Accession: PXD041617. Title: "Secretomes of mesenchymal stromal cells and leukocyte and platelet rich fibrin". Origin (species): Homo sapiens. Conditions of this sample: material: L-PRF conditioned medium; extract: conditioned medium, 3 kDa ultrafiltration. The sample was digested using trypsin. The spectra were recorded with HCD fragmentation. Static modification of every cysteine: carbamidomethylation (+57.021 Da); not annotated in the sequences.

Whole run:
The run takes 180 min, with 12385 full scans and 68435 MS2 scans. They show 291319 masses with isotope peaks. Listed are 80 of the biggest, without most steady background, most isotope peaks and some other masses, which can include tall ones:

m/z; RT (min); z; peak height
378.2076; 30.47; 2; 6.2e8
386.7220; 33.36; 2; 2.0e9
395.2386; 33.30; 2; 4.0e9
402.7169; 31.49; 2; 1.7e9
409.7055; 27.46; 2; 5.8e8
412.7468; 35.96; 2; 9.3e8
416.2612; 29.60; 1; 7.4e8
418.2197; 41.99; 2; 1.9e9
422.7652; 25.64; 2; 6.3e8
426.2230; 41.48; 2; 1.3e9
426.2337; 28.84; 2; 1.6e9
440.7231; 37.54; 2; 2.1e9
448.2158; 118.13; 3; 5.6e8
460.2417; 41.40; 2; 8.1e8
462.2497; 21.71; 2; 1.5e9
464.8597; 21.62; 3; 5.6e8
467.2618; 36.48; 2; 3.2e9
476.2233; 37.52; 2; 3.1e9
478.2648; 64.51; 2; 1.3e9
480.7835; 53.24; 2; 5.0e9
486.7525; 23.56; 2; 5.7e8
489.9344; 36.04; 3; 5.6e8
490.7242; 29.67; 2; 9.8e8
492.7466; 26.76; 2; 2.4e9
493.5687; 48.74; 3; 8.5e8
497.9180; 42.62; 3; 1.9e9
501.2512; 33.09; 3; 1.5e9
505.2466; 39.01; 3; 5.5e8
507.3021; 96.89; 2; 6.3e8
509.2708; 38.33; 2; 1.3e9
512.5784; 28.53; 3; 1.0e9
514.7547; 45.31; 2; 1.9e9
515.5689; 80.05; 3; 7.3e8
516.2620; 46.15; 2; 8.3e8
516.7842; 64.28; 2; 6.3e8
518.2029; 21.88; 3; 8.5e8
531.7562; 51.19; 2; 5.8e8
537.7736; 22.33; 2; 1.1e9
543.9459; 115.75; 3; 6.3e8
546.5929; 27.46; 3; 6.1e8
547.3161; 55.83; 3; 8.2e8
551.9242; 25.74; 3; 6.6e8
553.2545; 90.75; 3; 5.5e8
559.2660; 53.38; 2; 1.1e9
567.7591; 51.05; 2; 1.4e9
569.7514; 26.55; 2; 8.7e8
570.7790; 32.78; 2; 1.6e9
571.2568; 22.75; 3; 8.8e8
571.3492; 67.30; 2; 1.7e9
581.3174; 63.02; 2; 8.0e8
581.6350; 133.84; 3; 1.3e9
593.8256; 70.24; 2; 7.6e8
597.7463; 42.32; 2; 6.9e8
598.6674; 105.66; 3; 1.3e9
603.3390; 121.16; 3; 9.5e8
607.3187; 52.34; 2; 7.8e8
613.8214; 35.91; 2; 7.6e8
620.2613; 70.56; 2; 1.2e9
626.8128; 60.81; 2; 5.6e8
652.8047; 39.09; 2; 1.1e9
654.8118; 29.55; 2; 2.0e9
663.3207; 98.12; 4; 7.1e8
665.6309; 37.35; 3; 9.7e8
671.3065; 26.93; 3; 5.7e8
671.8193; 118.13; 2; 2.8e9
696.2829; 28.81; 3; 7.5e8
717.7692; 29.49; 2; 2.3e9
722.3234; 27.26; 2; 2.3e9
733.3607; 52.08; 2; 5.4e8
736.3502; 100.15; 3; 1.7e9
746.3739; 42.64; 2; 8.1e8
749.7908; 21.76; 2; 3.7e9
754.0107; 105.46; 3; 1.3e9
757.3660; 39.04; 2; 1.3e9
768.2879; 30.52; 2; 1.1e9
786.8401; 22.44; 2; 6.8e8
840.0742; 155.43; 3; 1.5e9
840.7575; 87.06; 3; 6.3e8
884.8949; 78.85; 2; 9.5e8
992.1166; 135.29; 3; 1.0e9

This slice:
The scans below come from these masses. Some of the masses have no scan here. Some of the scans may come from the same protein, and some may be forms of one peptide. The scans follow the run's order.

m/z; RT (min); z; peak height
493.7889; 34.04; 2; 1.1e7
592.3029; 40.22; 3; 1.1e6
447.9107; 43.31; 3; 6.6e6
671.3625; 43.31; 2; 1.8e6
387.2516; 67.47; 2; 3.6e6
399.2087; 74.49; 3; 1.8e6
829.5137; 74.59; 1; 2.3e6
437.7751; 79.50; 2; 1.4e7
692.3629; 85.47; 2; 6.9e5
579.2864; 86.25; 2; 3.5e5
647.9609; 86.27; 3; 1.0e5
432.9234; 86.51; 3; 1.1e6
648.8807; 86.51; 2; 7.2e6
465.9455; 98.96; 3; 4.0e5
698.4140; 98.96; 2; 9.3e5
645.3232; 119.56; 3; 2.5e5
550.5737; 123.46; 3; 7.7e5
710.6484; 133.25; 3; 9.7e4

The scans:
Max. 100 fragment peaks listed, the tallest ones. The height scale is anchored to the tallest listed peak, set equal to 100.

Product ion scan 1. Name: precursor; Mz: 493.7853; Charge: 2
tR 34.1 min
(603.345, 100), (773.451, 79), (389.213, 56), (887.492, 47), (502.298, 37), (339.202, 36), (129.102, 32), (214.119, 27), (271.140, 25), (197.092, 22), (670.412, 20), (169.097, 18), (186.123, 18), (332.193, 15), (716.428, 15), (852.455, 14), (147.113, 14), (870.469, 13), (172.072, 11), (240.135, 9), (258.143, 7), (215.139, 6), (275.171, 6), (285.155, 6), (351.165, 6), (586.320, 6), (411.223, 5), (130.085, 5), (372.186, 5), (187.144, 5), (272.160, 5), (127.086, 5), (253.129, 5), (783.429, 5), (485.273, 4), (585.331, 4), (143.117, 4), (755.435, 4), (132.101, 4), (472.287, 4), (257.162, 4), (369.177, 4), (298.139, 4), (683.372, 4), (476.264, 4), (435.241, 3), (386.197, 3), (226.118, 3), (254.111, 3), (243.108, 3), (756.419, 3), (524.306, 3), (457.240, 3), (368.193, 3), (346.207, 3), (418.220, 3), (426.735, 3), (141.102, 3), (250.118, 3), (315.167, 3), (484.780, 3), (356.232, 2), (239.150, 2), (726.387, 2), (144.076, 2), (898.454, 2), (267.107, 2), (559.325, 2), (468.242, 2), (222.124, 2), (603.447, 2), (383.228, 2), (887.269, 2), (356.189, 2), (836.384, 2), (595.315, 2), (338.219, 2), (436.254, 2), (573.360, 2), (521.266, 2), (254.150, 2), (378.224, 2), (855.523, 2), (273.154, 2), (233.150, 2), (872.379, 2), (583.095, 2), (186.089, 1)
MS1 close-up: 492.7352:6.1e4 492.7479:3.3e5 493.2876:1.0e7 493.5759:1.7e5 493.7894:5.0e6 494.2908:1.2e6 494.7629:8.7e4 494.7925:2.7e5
Peak labels:
129.102: y1-H2O
130.085: y1-NH3
144.076: NG-CO internal
147.113: y1
172.072: NG internal
186.123: a2
187.144: LT-CO internal
197.092: b2-NH3
214.119: b2
215.139: LT internal
243.108: GGQ internal
253.129: b3-H2O
254.111: b3-NH3
254.150: GLT-H2O internal
257.162: y2-H2O
258.143: y2-NH3
271.140: b3
272.160: GLT internal
275.171: y2
285.155: NGL internal
315.167: y3-NH3
332.193: y3
372.186: y4-NH3
378.224: y8-H2O²⁺
389.213: y4
435.241: y9-H2O²⁺
468.242: b5-NH3
484.780: parent-H2O²⁺
485.273: b5
502.298: y5
585.331: y6-H2O
586.320: y6-NH3
603.345: y6
716.428: y7
755.435: y8-H2O
756.419: y8-NH3
773.451: y8
870.469: y9-NH3
887.492: y9
Leading candidate: VNGLTLGGQK - 99%
Protein: Profilin-1 (PFN1, P07737)

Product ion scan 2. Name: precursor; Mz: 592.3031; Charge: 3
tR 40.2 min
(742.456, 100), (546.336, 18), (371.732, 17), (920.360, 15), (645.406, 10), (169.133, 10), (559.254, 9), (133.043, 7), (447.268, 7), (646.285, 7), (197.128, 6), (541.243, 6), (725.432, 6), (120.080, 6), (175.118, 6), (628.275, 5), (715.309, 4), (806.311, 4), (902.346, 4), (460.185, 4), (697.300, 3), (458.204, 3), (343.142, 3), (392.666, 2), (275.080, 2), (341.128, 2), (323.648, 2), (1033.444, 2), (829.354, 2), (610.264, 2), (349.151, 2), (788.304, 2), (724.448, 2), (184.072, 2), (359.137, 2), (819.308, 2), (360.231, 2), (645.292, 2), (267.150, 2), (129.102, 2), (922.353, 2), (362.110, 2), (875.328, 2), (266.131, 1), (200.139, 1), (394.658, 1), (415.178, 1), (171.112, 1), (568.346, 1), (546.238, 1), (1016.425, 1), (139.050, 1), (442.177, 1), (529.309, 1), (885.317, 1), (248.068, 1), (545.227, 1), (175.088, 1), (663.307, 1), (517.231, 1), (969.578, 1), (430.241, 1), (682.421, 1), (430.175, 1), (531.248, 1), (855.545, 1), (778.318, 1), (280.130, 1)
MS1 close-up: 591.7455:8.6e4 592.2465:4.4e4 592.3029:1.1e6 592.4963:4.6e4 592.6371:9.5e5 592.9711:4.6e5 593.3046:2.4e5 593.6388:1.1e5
Peak labels: no assignments
Leading candidate: unidentified

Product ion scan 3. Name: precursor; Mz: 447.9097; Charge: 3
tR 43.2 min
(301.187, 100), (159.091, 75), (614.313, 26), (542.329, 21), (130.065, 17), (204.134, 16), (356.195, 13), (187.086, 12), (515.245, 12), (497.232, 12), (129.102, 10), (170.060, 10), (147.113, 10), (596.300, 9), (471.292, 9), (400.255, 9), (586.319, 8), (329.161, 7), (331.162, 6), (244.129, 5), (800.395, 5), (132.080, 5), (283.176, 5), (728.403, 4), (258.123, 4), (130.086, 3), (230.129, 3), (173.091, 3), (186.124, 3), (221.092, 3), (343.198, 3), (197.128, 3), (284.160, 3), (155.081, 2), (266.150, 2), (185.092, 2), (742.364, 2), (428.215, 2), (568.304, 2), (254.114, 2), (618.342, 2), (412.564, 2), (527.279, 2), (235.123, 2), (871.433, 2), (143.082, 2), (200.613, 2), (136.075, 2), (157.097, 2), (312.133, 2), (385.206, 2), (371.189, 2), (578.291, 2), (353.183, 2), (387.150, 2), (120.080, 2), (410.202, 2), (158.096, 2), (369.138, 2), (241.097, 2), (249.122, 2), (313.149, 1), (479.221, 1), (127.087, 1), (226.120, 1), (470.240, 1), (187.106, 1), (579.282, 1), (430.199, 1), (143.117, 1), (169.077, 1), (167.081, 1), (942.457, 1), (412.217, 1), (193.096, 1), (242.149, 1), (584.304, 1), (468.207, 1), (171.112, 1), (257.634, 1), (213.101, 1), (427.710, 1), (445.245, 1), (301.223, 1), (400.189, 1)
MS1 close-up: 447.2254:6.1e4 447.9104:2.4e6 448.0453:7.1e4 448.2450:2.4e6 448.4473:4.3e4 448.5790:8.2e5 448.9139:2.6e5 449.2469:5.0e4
Peak labels:
127.087: PG-CO internal
129.102: y1-H2O
130.086: y1-NH3
143.082: AA internal
143.117: AV-CO internal
147.113: y1
155.081: PG internal
157.097: SP-CO internal
159.091: immonium W
167.081: SP-H2O internal
171.112: AV internal
185.092: SP internal
186.124: y2-H2O
187.106: y2-NH3
197.128: VP internal
204.134: y2
226.120: b2-H2O
242.149: AAV internal
244.129: b2
249.122: b5-H2O²⁺
258.123: b5²⁺
283.176: y3-H2O
284.160: y3-NH3
301.187: y3
313.149: b3-H2O
329.161: WAA internal
331.162: b3
356.195: y7-NH3²⁺
371.189: SPSV internal
387.150: DSPS internal
400.255: y4
410.202: b4-H2O
427.710: b8-NH3²⁺
428.215: b4
470.240: PSVW internal
471.292: y5
497.232: b5-H2O
515.245: b5
542.329: y6
586.319: a6
596.300: b6-H2O
614.313: b6
728.403: y7
800.395: b7
871.433: b8
Leading candidate: KDSPSVWAAVPGK - 99%
Protein: Profilin-1 (PFN1, P07737)

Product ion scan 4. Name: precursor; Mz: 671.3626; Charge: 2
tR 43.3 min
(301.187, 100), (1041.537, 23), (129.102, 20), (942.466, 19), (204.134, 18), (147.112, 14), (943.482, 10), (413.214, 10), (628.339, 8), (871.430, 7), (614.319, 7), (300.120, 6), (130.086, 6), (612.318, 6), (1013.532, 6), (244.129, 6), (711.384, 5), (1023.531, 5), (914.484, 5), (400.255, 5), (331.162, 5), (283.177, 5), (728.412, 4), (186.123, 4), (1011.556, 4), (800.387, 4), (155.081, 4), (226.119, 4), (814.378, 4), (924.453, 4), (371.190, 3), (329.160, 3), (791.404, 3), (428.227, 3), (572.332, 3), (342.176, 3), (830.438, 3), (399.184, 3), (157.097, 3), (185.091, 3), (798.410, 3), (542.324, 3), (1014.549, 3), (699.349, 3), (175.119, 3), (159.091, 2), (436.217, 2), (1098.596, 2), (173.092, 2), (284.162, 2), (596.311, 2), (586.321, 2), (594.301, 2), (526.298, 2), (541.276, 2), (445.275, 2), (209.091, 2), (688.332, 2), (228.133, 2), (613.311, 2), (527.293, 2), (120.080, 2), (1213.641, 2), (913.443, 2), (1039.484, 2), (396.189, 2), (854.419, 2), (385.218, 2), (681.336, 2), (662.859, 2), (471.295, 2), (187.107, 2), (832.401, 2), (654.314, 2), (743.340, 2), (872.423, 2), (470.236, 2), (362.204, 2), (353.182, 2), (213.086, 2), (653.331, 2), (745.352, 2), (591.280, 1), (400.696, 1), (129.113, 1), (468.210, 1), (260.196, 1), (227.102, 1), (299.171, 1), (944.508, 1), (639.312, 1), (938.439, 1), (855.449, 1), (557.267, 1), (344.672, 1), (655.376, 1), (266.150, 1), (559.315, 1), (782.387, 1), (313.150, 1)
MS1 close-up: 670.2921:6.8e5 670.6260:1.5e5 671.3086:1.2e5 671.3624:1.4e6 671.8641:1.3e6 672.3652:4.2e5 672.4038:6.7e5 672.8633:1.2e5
Same neutral mass as scan 3, at another charge and at about the same time. Recurring here: scan 3's b8, y1, y2, y3, y4, y5, y6 and y7.
Peak labels:
129.102: y1-H2O
130.086: y1-NH3
147.112: y1
155.081: PG internal
157.097: SP-CO internal
159.091: immonium W
185.091: SP internal
186.123: y2-H2O
187.107: y2-NH3
204.134: y2
226.119: b2-H2O
227.102: b2-NH3
244.129: b2
283.177: y3-H2O
284.162: y3-NH3
300.120: DSP internal
301.187: y3
313.150: b3-H2O
329.160: WAA internal
331.162: b3
371.190: SPSV internal
400.255: y4
400.696: b7²⁺
428.227: VWAA internal
436.217: b8²⁺
471.295: y5
541.276: PSVWA internal
542.324: y6
586.321: a6
596.311: b6-H2O
612.318: PSVWAA internal
614.319: b6
662.859: parent-NH3²⁺
711.384: y7-NH3
728.412: y7
782.387: b7-H2O
800.387: b7
854.419: b8-NH3
871.430: b8
924.453: b9-H2O
942.466: b9
1011.556: y10
1023.531: b10-H2O
1041.537: b10
1098.596: y11
1213.641: y12
Leading candidate: KDSPSVWAAVPGK - 99%
Protein: Profilin-1 (PFN1, P07737)

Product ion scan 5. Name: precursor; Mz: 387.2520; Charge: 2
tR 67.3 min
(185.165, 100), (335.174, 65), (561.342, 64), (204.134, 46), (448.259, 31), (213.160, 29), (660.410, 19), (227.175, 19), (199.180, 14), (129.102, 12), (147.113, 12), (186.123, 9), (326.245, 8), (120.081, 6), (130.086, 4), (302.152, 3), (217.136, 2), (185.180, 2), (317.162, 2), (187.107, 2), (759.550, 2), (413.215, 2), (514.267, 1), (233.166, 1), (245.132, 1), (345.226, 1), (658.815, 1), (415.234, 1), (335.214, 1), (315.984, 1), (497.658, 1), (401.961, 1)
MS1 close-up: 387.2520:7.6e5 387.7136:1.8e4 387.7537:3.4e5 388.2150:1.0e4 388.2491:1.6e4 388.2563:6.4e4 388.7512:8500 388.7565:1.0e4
Peak labels:
129.102: y1-H2O
130.086: y1-NH3
147.113: y1
185.165: a2
186.123: y2-H2O
187.107: y2-NH3
199.180: LL-CO internal
204.134: y2
213.160: b2
217.136: LM-CO internal
227.175: LL internal
245.132: LM internal
302.152: LMG internal
317.162: y3-H2O
326.245: b3
335.174: y3
415.234: LLMG internal
448.259: y4
561.342: y5
660.410: y6
Leading candidate: LVLLMGK - 99%
Protein: Profilin-1 (PFN1, P07737)

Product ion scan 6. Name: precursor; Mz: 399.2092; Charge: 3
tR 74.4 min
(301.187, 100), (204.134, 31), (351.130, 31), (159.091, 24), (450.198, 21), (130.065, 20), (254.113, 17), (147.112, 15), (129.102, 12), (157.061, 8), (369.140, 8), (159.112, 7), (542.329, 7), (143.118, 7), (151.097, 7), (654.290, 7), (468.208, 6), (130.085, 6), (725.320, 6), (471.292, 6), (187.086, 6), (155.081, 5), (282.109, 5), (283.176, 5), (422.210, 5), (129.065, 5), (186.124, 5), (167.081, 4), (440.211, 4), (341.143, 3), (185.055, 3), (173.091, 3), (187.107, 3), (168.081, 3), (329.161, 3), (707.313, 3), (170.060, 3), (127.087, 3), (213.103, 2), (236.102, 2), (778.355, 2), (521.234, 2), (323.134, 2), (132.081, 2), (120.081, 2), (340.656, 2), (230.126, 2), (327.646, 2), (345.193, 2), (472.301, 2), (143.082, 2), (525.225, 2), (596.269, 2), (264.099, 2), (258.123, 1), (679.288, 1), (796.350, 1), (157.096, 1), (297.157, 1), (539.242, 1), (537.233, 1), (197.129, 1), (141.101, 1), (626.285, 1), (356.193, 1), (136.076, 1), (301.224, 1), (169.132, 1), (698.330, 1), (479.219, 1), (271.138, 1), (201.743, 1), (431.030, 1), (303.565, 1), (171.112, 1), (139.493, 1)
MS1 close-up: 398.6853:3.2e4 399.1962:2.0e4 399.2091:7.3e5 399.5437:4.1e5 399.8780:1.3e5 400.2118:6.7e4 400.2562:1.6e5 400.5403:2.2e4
Peak labels:
127.087: PG-CO internal
129.102: y1-H2O
130.085: y1-NH3
143.082: AA internal
143.118: AV-CO internal
147.112: y1
151.097: y3²⁺
155.081: PG internal
157.061: a2
159.091: immonium W
169.132: VP-CO internal
171.112: AV internal
185.055: b2
186.124: y2-H2O
187.107: y2-NH3
197.129: VP internal
204.134: y2
230.126: WA-CO internal
254.113: a3
258.123: WA internal
264.099: b3-H2O
282.109: b3
283.176: y3-H2O
301.187: y3
329.161: WAA internal
341.143: a4
351.130: b4-H2O
356.193: y7-NH3²⁺
369.140: b4
440.211: a5
450.198: b5-H2O
468.208: b5
471.292: y5
542.329: y6
654.290: b6
707.313: b7-H2O
725.320: b7
778.355: b8-H2O
Leading candidate: D[Dehydrated]SPSVWAAVPGK - 40%; or DS[Dehydrated]PSVWAAVPGK - 35%; or DSPS[Dehydrated]VWAAVPGK - 10%
These differ only in where the modification sits.
Protein: Profilin-1 (PFN1, P07737)

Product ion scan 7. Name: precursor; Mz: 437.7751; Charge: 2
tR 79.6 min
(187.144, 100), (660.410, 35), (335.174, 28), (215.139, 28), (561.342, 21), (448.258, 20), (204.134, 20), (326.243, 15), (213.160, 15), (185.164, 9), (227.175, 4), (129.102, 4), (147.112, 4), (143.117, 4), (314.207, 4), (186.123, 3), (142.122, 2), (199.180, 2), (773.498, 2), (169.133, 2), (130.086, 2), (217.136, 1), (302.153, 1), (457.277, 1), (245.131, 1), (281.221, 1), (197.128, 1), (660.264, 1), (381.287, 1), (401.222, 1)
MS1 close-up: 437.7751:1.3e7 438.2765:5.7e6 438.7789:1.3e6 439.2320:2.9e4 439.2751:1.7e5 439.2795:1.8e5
Relative to scan 5, the neutral mass is about 101.05 Da heavier. The peaks in common include scan 5's y1, y2, y3, y4, y5 and y6. Shifted by that mass: that scan's b2 to 314.207 (b3 here).
Peak labels:
129.102: y1-H2O
130.086: y1-NH3
147.112: y1
185.164: LV-CO internal
186.123: y2-H2O
187.144: a2
197.128: b2-H2O
199.180: LL-CO internal
204.134: y2
213.160: LV internal
215.139: b2
217.136: LM-CO internal
227.175: LL internal
245.131: LM internal
302.153: LMG internal
314.207: b3
326.243: LVL internal
335.174: y3
448.258: y4
561.342: y5
660.410: y6
773.498: y7
Leading candidate: TLVLLMGK - 99%
Protein: Profilin-1 (PFN1, P07737)

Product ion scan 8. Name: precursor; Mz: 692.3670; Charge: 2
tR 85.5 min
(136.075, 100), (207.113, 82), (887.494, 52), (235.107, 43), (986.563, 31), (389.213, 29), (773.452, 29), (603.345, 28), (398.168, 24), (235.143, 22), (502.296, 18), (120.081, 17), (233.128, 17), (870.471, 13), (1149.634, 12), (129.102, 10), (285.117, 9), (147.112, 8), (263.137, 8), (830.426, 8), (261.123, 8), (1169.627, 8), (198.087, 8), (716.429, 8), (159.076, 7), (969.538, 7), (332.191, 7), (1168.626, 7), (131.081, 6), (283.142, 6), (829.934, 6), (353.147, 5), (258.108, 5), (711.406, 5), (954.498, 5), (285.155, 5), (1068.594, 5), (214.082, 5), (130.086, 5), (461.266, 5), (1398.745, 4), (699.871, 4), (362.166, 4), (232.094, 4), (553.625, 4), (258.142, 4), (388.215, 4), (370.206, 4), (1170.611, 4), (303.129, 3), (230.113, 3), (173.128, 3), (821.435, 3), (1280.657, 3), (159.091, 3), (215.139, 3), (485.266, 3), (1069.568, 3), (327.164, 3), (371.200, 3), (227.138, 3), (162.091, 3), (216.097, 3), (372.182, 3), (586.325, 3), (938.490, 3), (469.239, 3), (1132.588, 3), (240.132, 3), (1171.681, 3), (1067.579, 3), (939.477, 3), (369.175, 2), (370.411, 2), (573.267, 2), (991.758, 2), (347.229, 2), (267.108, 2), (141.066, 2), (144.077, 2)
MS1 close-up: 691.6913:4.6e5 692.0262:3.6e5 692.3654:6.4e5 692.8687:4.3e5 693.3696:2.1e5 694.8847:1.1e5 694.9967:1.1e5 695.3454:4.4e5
Relative to scan 1, the neutral mass is about 397.16 Da heavier. Recurring here: scan 1's y1, y3, y4, y5, y6, y7, y8 and y9.
Peak labels:
120.081: immonium F
129.102: y1-H2O
130.086: y1-NH3
136.075: immonium Y
147.112: y1
207.113: a2
215.139: LT internal
235.107: b2
235.143: YV-CO internal
258.142: y2-NH3
263.137: YV internal
285.155: NGL internal
332.191: y3
371.200: y4-H2O
372.182: y4-NH3
389.213: y4
398.168: b3
485.266: y5-NH3
502.296: y5
586.325: y6-NH3
603.345: y6
716.429: y7
773.452: y8
870.471: y9-NH3
887.494: y9
969.538: y10-NH3
986.563: y10
1132.588: y11-NH3
1149.634: y11
Leading candidate: SFYVNGLTLGGQK - 99%
Protein: Profilin-1 (PFN1, P07737)

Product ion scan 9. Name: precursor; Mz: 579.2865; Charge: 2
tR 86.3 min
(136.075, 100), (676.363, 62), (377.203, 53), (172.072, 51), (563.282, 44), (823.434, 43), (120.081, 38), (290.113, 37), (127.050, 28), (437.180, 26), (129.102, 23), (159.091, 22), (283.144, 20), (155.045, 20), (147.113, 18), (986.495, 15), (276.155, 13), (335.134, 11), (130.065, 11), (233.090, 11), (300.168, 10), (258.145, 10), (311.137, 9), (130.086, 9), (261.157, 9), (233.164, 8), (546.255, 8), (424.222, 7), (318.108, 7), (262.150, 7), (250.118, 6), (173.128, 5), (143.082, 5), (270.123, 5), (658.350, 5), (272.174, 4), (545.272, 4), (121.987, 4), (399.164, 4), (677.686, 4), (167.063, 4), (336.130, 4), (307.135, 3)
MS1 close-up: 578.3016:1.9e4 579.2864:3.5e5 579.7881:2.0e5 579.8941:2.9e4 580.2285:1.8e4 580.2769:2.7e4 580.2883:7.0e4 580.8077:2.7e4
Peak labels:
120.081: immonium F
129.102: y1-H2O
130.086: y1-NH3
136.075: immonium Y
147.113: y1
155.045: b2-NH3
159.091: immonium W
172.072: b2
233.164: FL-CO internal
258.145: y2-H2O
261.157: FL internal
272.174: LW-CO internal
276.155: y2
283.144: YF-CO internal
300.168: LW internal
311.137: YF internal
318.108: b3-NH3
335.134: b3
377.203: y3
424.222: YFL internal
545.272: y4-H2O
546.255: y4-NH3
563.282: y4
658.350: y5-H2O
676.363: y5
823.434: y6
986.495: y7
Leading candidate: GNYFLWTEK - 99%
Protein: GRB2-related adapter protein 2 (GRAP2, O75791)

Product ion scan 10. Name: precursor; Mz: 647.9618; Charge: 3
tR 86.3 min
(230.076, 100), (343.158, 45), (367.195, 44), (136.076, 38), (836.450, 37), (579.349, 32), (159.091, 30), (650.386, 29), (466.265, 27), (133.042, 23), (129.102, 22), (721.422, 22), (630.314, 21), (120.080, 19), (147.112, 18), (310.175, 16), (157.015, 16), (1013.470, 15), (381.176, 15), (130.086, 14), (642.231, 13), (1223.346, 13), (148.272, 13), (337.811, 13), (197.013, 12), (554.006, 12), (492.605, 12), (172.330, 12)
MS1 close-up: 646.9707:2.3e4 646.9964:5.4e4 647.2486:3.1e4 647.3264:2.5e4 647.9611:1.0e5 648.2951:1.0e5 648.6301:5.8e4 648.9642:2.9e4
Peak labels:
129.102: y1-H2O
130.086: y1-NH3
133.042: immonium C(cam)
136.076: immonium Y
147.112: y1
230.076: b2
310.175: y2
343.158: b3
367.195: y3
466.265: y4
579.349: y5
650.386: y6
721.422: y7
836.450: y8
Leading candidate: DNLMADGTCQDAAIVGYK - 99%
Protein: Profilin-1 (PFN1, P07737)

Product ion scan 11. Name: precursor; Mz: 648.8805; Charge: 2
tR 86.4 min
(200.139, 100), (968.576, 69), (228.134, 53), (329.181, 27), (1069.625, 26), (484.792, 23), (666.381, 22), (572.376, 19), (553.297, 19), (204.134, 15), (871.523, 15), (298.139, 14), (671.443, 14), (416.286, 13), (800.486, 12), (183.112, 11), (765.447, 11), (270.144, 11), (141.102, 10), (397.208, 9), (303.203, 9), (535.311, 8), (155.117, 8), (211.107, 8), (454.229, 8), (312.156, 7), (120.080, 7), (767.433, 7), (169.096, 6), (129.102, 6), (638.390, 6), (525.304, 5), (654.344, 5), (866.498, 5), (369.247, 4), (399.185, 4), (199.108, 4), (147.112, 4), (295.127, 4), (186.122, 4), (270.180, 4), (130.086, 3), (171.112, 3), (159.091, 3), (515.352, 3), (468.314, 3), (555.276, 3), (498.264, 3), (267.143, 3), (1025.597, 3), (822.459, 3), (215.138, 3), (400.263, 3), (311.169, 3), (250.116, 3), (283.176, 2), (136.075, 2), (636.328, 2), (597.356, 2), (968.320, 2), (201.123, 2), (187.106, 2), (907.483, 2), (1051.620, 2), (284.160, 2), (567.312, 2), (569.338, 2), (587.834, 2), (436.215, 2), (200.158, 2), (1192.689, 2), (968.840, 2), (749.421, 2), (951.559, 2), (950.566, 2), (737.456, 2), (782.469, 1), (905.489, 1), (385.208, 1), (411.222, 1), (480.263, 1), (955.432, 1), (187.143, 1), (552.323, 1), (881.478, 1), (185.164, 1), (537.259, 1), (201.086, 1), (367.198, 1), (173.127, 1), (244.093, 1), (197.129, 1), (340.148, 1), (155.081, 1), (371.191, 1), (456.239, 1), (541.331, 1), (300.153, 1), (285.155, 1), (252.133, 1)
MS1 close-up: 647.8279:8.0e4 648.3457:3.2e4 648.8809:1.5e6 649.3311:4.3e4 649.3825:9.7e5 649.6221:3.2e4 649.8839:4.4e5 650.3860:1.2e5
Peak labels:
129.102: y1-H2O
130.086: y1-NH3
141.102: PA-CO internal
147.112: y1
169.096: PA internal
171.112: TP-CO internal
186.122: y2-H2O
187.106: y2-NH3
187.143: IT-CO internal
197.129: IT-H2O internal
199.108: TP internal
200.139: a2
201.086: AE internal
204.134: y2
211.107: b2-NH3
215.138: IT internal
228.134: b2
252.133: TPA-H2O internal
270.144: TPA internal
270.180: GVL internal
298.139: PAE internal
300.153: AEV internal
303.203: y3
311.169: b3-H2O
312.156: b3-NH3
329.181: b3
369.247: VGVL internal
385.208: EVGV internal
397.208: PAEV internal
399.185: TPAE internal
416.286: y4
454.229: PAEVG internal
484.792: y10²⁺
515.352: y5
535.311: y11²⁺
553.297: PAEVGV internal
572.376: y6
671.443: y7
782.469: y8-H2O
800.486: y8
871.523: y9
881.478: b9
950.566: y10-H2O
968.576: y10
1051.620: y11-H2O
1069.625: y11
Leading candidate: NITPAEVGVLVGK - 99%
Protein: Profilin-1 (PFN1, P07737)

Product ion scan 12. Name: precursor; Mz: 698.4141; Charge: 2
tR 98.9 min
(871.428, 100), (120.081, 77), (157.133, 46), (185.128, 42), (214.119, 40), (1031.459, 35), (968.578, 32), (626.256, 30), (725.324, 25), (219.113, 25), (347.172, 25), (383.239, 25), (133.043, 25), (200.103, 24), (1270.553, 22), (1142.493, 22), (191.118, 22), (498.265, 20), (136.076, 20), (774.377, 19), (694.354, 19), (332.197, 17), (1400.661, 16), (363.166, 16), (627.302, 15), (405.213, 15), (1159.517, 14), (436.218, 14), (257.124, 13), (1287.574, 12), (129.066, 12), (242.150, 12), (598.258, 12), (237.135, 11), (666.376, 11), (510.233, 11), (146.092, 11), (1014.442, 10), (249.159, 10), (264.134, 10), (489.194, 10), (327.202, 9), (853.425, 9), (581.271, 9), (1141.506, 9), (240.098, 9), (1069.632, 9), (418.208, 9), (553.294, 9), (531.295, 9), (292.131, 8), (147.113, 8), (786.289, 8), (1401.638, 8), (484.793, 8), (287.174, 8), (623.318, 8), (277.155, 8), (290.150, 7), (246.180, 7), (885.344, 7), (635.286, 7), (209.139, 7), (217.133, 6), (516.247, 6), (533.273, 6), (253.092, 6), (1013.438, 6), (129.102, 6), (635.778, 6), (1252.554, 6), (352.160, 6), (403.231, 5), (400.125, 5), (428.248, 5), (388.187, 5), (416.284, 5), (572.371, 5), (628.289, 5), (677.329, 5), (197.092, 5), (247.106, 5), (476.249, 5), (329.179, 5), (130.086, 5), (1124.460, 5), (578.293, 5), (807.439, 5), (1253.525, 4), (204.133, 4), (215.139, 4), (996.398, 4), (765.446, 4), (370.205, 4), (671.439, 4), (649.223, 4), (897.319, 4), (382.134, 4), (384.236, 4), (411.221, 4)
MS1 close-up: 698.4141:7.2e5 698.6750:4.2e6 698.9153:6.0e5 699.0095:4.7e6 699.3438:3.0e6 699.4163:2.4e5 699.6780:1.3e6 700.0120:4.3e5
Compared with scan 11, this peptide measures about 99.07 Da heavier. The peaks in common include scan 11's y1, y2, y4, y6, y7, y10, y10²⁺ and y11. Moved by the same mass: scan 11's b2 to 327.202 (b3 here), b3 to 428.248 (b4 here).
Peak labels:
129.102: y1-H2O
130.086: y1-NH3
147.113: y1
197.092: b2-NH3
204.133: y2
214.119: b2
327.202: b3
411.221: b4-NH3
416.284: y4
428.248: b4
484.793: y10²⁺
572.371: y6
671.439: y7
807.439: b8-NH3
968.578: y10
1069.632: y11
Leading candidate: VNITPAEVGVLVGK - 90%
Protein: Profilin-1 (PFN1, P07737)

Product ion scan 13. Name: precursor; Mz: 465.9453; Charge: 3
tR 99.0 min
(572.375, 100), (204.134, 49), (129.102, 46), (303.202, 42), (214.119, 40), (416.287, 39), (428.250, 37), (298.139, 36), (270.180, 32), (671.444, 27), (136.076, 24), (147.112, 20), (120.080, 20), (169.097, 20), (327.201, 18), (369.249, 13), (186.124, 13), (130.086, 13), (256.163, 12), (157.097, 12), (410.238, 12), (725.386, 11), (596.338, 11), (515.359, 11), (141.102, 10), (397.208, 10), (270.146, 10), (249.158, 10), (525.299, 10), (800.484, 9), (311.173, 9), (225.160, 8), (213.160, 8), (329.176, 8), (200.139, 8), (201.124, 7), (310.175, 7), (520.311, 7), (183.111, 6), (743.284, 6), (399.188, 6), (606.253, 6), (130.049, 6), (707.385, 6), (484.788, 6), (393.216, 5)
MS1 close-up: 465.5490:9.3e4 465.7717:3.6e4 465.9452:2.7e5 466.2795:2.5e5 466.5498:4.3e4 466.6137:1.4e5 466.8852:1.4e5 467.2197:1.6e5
Same neutral mass as scan 12, in a different charge state and at about the same time. Recurring here: that scan's b3, b4, y1, y2, y4, y6, y7 and y10²⁺.
Peak labels:
129.102: y1-H2O
130.086: y1-NH3
141.102: PA-CO internal
147.112: y1
157.097: VG internal
169.097: PA internal
186.124: a2
204.134: y2
213.160: VL internal
214.119: b2
256.163: VGV internal
270.146: TPA internal
270.180: GVL internal
298.139: PAE internal
303.202: y3
310.175: b3-NH3
327.201: b3
369.249: VGVL internal
397.208: PAEV internal
399.188: TPAE internal
410.238: b4-H2O
416.287: y4
428.250: b4
484.788: y10²⁺
515.359: y5
525.299: b5
572.375: y6
596.338: b6
671.444: y7
725.386: b7
800.484: y8
Leading candidate: VNITPAEVGVLVGK - 99%
Protein: Profilin-1 (PFN1, P07737)

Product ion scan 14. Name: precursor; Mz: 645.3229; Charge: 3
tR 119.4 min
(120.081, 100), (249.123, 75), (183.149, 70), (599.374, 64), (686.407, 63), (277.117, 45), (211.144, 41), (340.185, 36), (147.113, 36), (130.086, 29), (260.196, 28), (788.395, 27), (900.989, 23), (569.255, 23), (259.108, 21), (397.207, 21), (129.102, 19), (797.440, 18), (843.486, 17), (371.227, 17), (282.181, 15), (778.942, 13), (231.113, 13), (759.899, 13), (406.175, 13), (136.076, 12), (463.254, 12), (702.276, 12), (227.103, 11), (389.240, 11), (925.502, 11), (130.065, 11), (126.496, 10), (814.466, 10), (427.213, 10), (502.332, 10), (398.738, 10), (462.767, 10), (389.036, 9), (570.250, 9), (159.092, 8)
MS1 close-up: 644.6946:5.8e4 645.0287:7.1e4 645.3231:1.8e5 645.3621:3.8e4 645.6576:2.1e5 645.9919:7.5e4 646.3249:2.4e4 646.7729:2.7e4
Peak labels:
120.081: immonium F
129.102: y1-H2O
130.086: y1-NH3
147.113: y1
183.149: PI-CO internal
211.144: PI internal
249.123: a2
259.108: b2-H2O
260.196: y2
277.117: b2
282.181: PIA internal
340.185: PIE internal
371.227: y3-H2O
389.240: y3
397.207: PIAD internal
406.175: b3-H2O
463.254: y8-NH3²⁺
569.255: PIADGD internal
599.374: y5
686.407: y6
797.440: y7-NH3
814.466: y7
925.502: y8-NH3
Leading candidate: EFFPIADGDQQSPIEIK - 99%
Protein: Carbonic anhydrase 13 (CA13, Q8N1Q1)

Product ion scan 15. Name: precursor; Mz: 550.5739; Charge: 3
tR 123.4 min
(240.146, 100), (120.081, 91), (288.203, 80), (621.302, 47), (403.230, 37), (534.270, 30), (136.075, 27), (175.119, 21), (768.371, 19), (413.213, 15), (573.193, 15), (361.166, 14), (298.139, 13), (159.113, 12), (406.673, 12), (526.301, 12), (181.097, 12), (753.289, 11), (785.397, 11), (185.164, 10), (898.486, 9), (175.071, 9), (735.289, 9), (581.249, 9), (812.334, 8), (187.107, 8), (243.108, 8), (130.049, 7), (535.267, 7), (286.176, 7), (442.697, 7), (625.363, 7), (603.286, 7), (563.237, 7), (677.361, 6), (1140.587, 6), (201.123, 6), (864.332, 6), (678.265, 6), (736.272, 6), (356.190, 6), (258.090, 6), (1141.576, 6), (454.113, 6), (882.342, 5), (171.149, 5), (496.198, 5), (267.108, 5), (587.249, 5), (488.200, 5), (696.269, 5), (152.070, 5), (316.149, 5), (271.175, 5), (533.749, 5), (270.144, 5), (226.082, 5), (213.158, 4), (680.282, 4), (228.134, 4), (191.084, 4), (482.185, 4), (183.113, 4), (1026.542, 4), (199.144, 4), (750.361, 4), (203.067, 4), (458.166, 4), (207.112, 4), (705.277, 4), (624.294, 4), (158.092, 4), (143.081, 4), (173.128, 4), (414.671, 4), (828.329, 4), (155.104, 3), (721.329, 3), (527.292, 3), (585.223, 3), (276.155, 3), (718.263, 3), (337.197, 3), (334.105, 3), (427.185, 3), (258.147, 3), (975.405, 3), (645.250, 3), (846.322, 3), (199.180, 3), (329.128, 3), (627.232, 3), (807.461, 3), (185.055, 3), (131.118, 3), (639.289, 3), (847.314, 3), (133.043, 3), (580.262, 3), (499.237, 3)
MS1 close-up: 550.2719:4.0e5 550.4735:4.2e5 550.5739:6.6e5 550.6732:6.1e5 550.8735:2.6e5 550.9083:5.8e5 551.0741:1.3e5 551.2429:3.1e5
Peak labels:
120.081: immonium F
158.092: y1-NH3
173.128: SL-CO internal
175.071: a2
175.119: y1
183.113: SL-H2O internal
185.055: b2-H2O
201.123: SL internal
203.067: b2
271.175: y2-NH3
288.203: y2
298.139: b3-H2O
316.149: b3
334.105: SMD internal
403.230: y3
454.113: QD[Cation:Al]GE internal
534.270: y4
603.286: y5-H2O
621.302: y5
678.265: b6-H2O
735.289: b7-H2O
736.272: b7-NH3
750.361: y6-H2O
768.371: y6
864.332: b8-H2O
882.342: b8
Leading candidate: DSLLQDGEFSMDLR with an aluminium ion in place of three protons (+23.958 Da); the site is not settled - 90%
Protein: Profilin-1 (PFN1, P07737)

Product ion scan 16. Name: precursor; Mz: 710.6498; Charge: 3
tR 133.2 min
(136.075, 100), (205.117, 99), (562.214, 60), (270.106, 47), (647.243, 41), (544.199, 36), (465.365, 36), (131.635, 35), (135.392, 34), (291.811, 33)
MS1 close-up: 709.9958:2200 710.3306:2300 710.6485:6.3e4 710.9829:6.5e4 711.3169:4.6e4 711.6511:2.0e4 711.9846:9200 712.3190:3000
Peak labels: no assignments
Leading candidate: unknown

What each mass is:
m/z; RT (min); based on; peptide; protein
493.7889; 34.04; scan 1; VNGLTLGGQK; PFN1
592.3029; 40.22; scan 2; unknown; -
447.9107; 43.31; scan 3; KDSPSVWAAVPGK; PFN1
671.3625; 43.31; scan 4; KDSPSVWAAVPGK; PFN1
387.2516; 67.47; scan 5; LVLLMGK; PFN1
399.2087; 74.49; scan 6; D[Dehydrated]SPSVWAAVPGK (site uncertain); PFN1
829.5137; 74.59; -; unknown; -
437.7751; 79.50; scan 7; TLVLLMGK; PFN1
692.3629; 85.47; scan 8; SFYVNGLTLGGQK; PFN1
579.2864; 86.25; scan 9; GNYFLWTEK; GRAP2
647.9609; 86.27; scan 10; DNLMADGTCQDAAIVGYK; PFN1
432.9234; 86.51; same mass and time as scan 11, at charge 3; NITPAEVGVLVGK; PFN1
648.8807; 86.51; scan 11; NITPAEVGVLVGK; PFN1
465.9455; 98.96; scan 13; VNITPAEVGVLVGK; PFN1
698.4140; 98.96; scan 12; VNITPAEVGVLVGK; PFN1
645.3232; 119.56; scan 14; EFFPIADGDQQSPIEIK; CA13
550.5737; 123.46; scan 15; DSLLQDGEFSMDLR and an aluminium ion in place of three protons (+23.958 Da), position not fixed by the fragments; PFN1
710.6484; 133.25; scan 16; unknown; -

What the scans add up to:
- Scans 1, 3, 4, 5, 6, 7, 8, 10, 11, 12, 13 and 15: 10 peptides of Profilin-1 (PFN1, P07737). These scans cover residues 9-38, 41-54, 58-70, 76-89 and 109-116 of its 140 residues.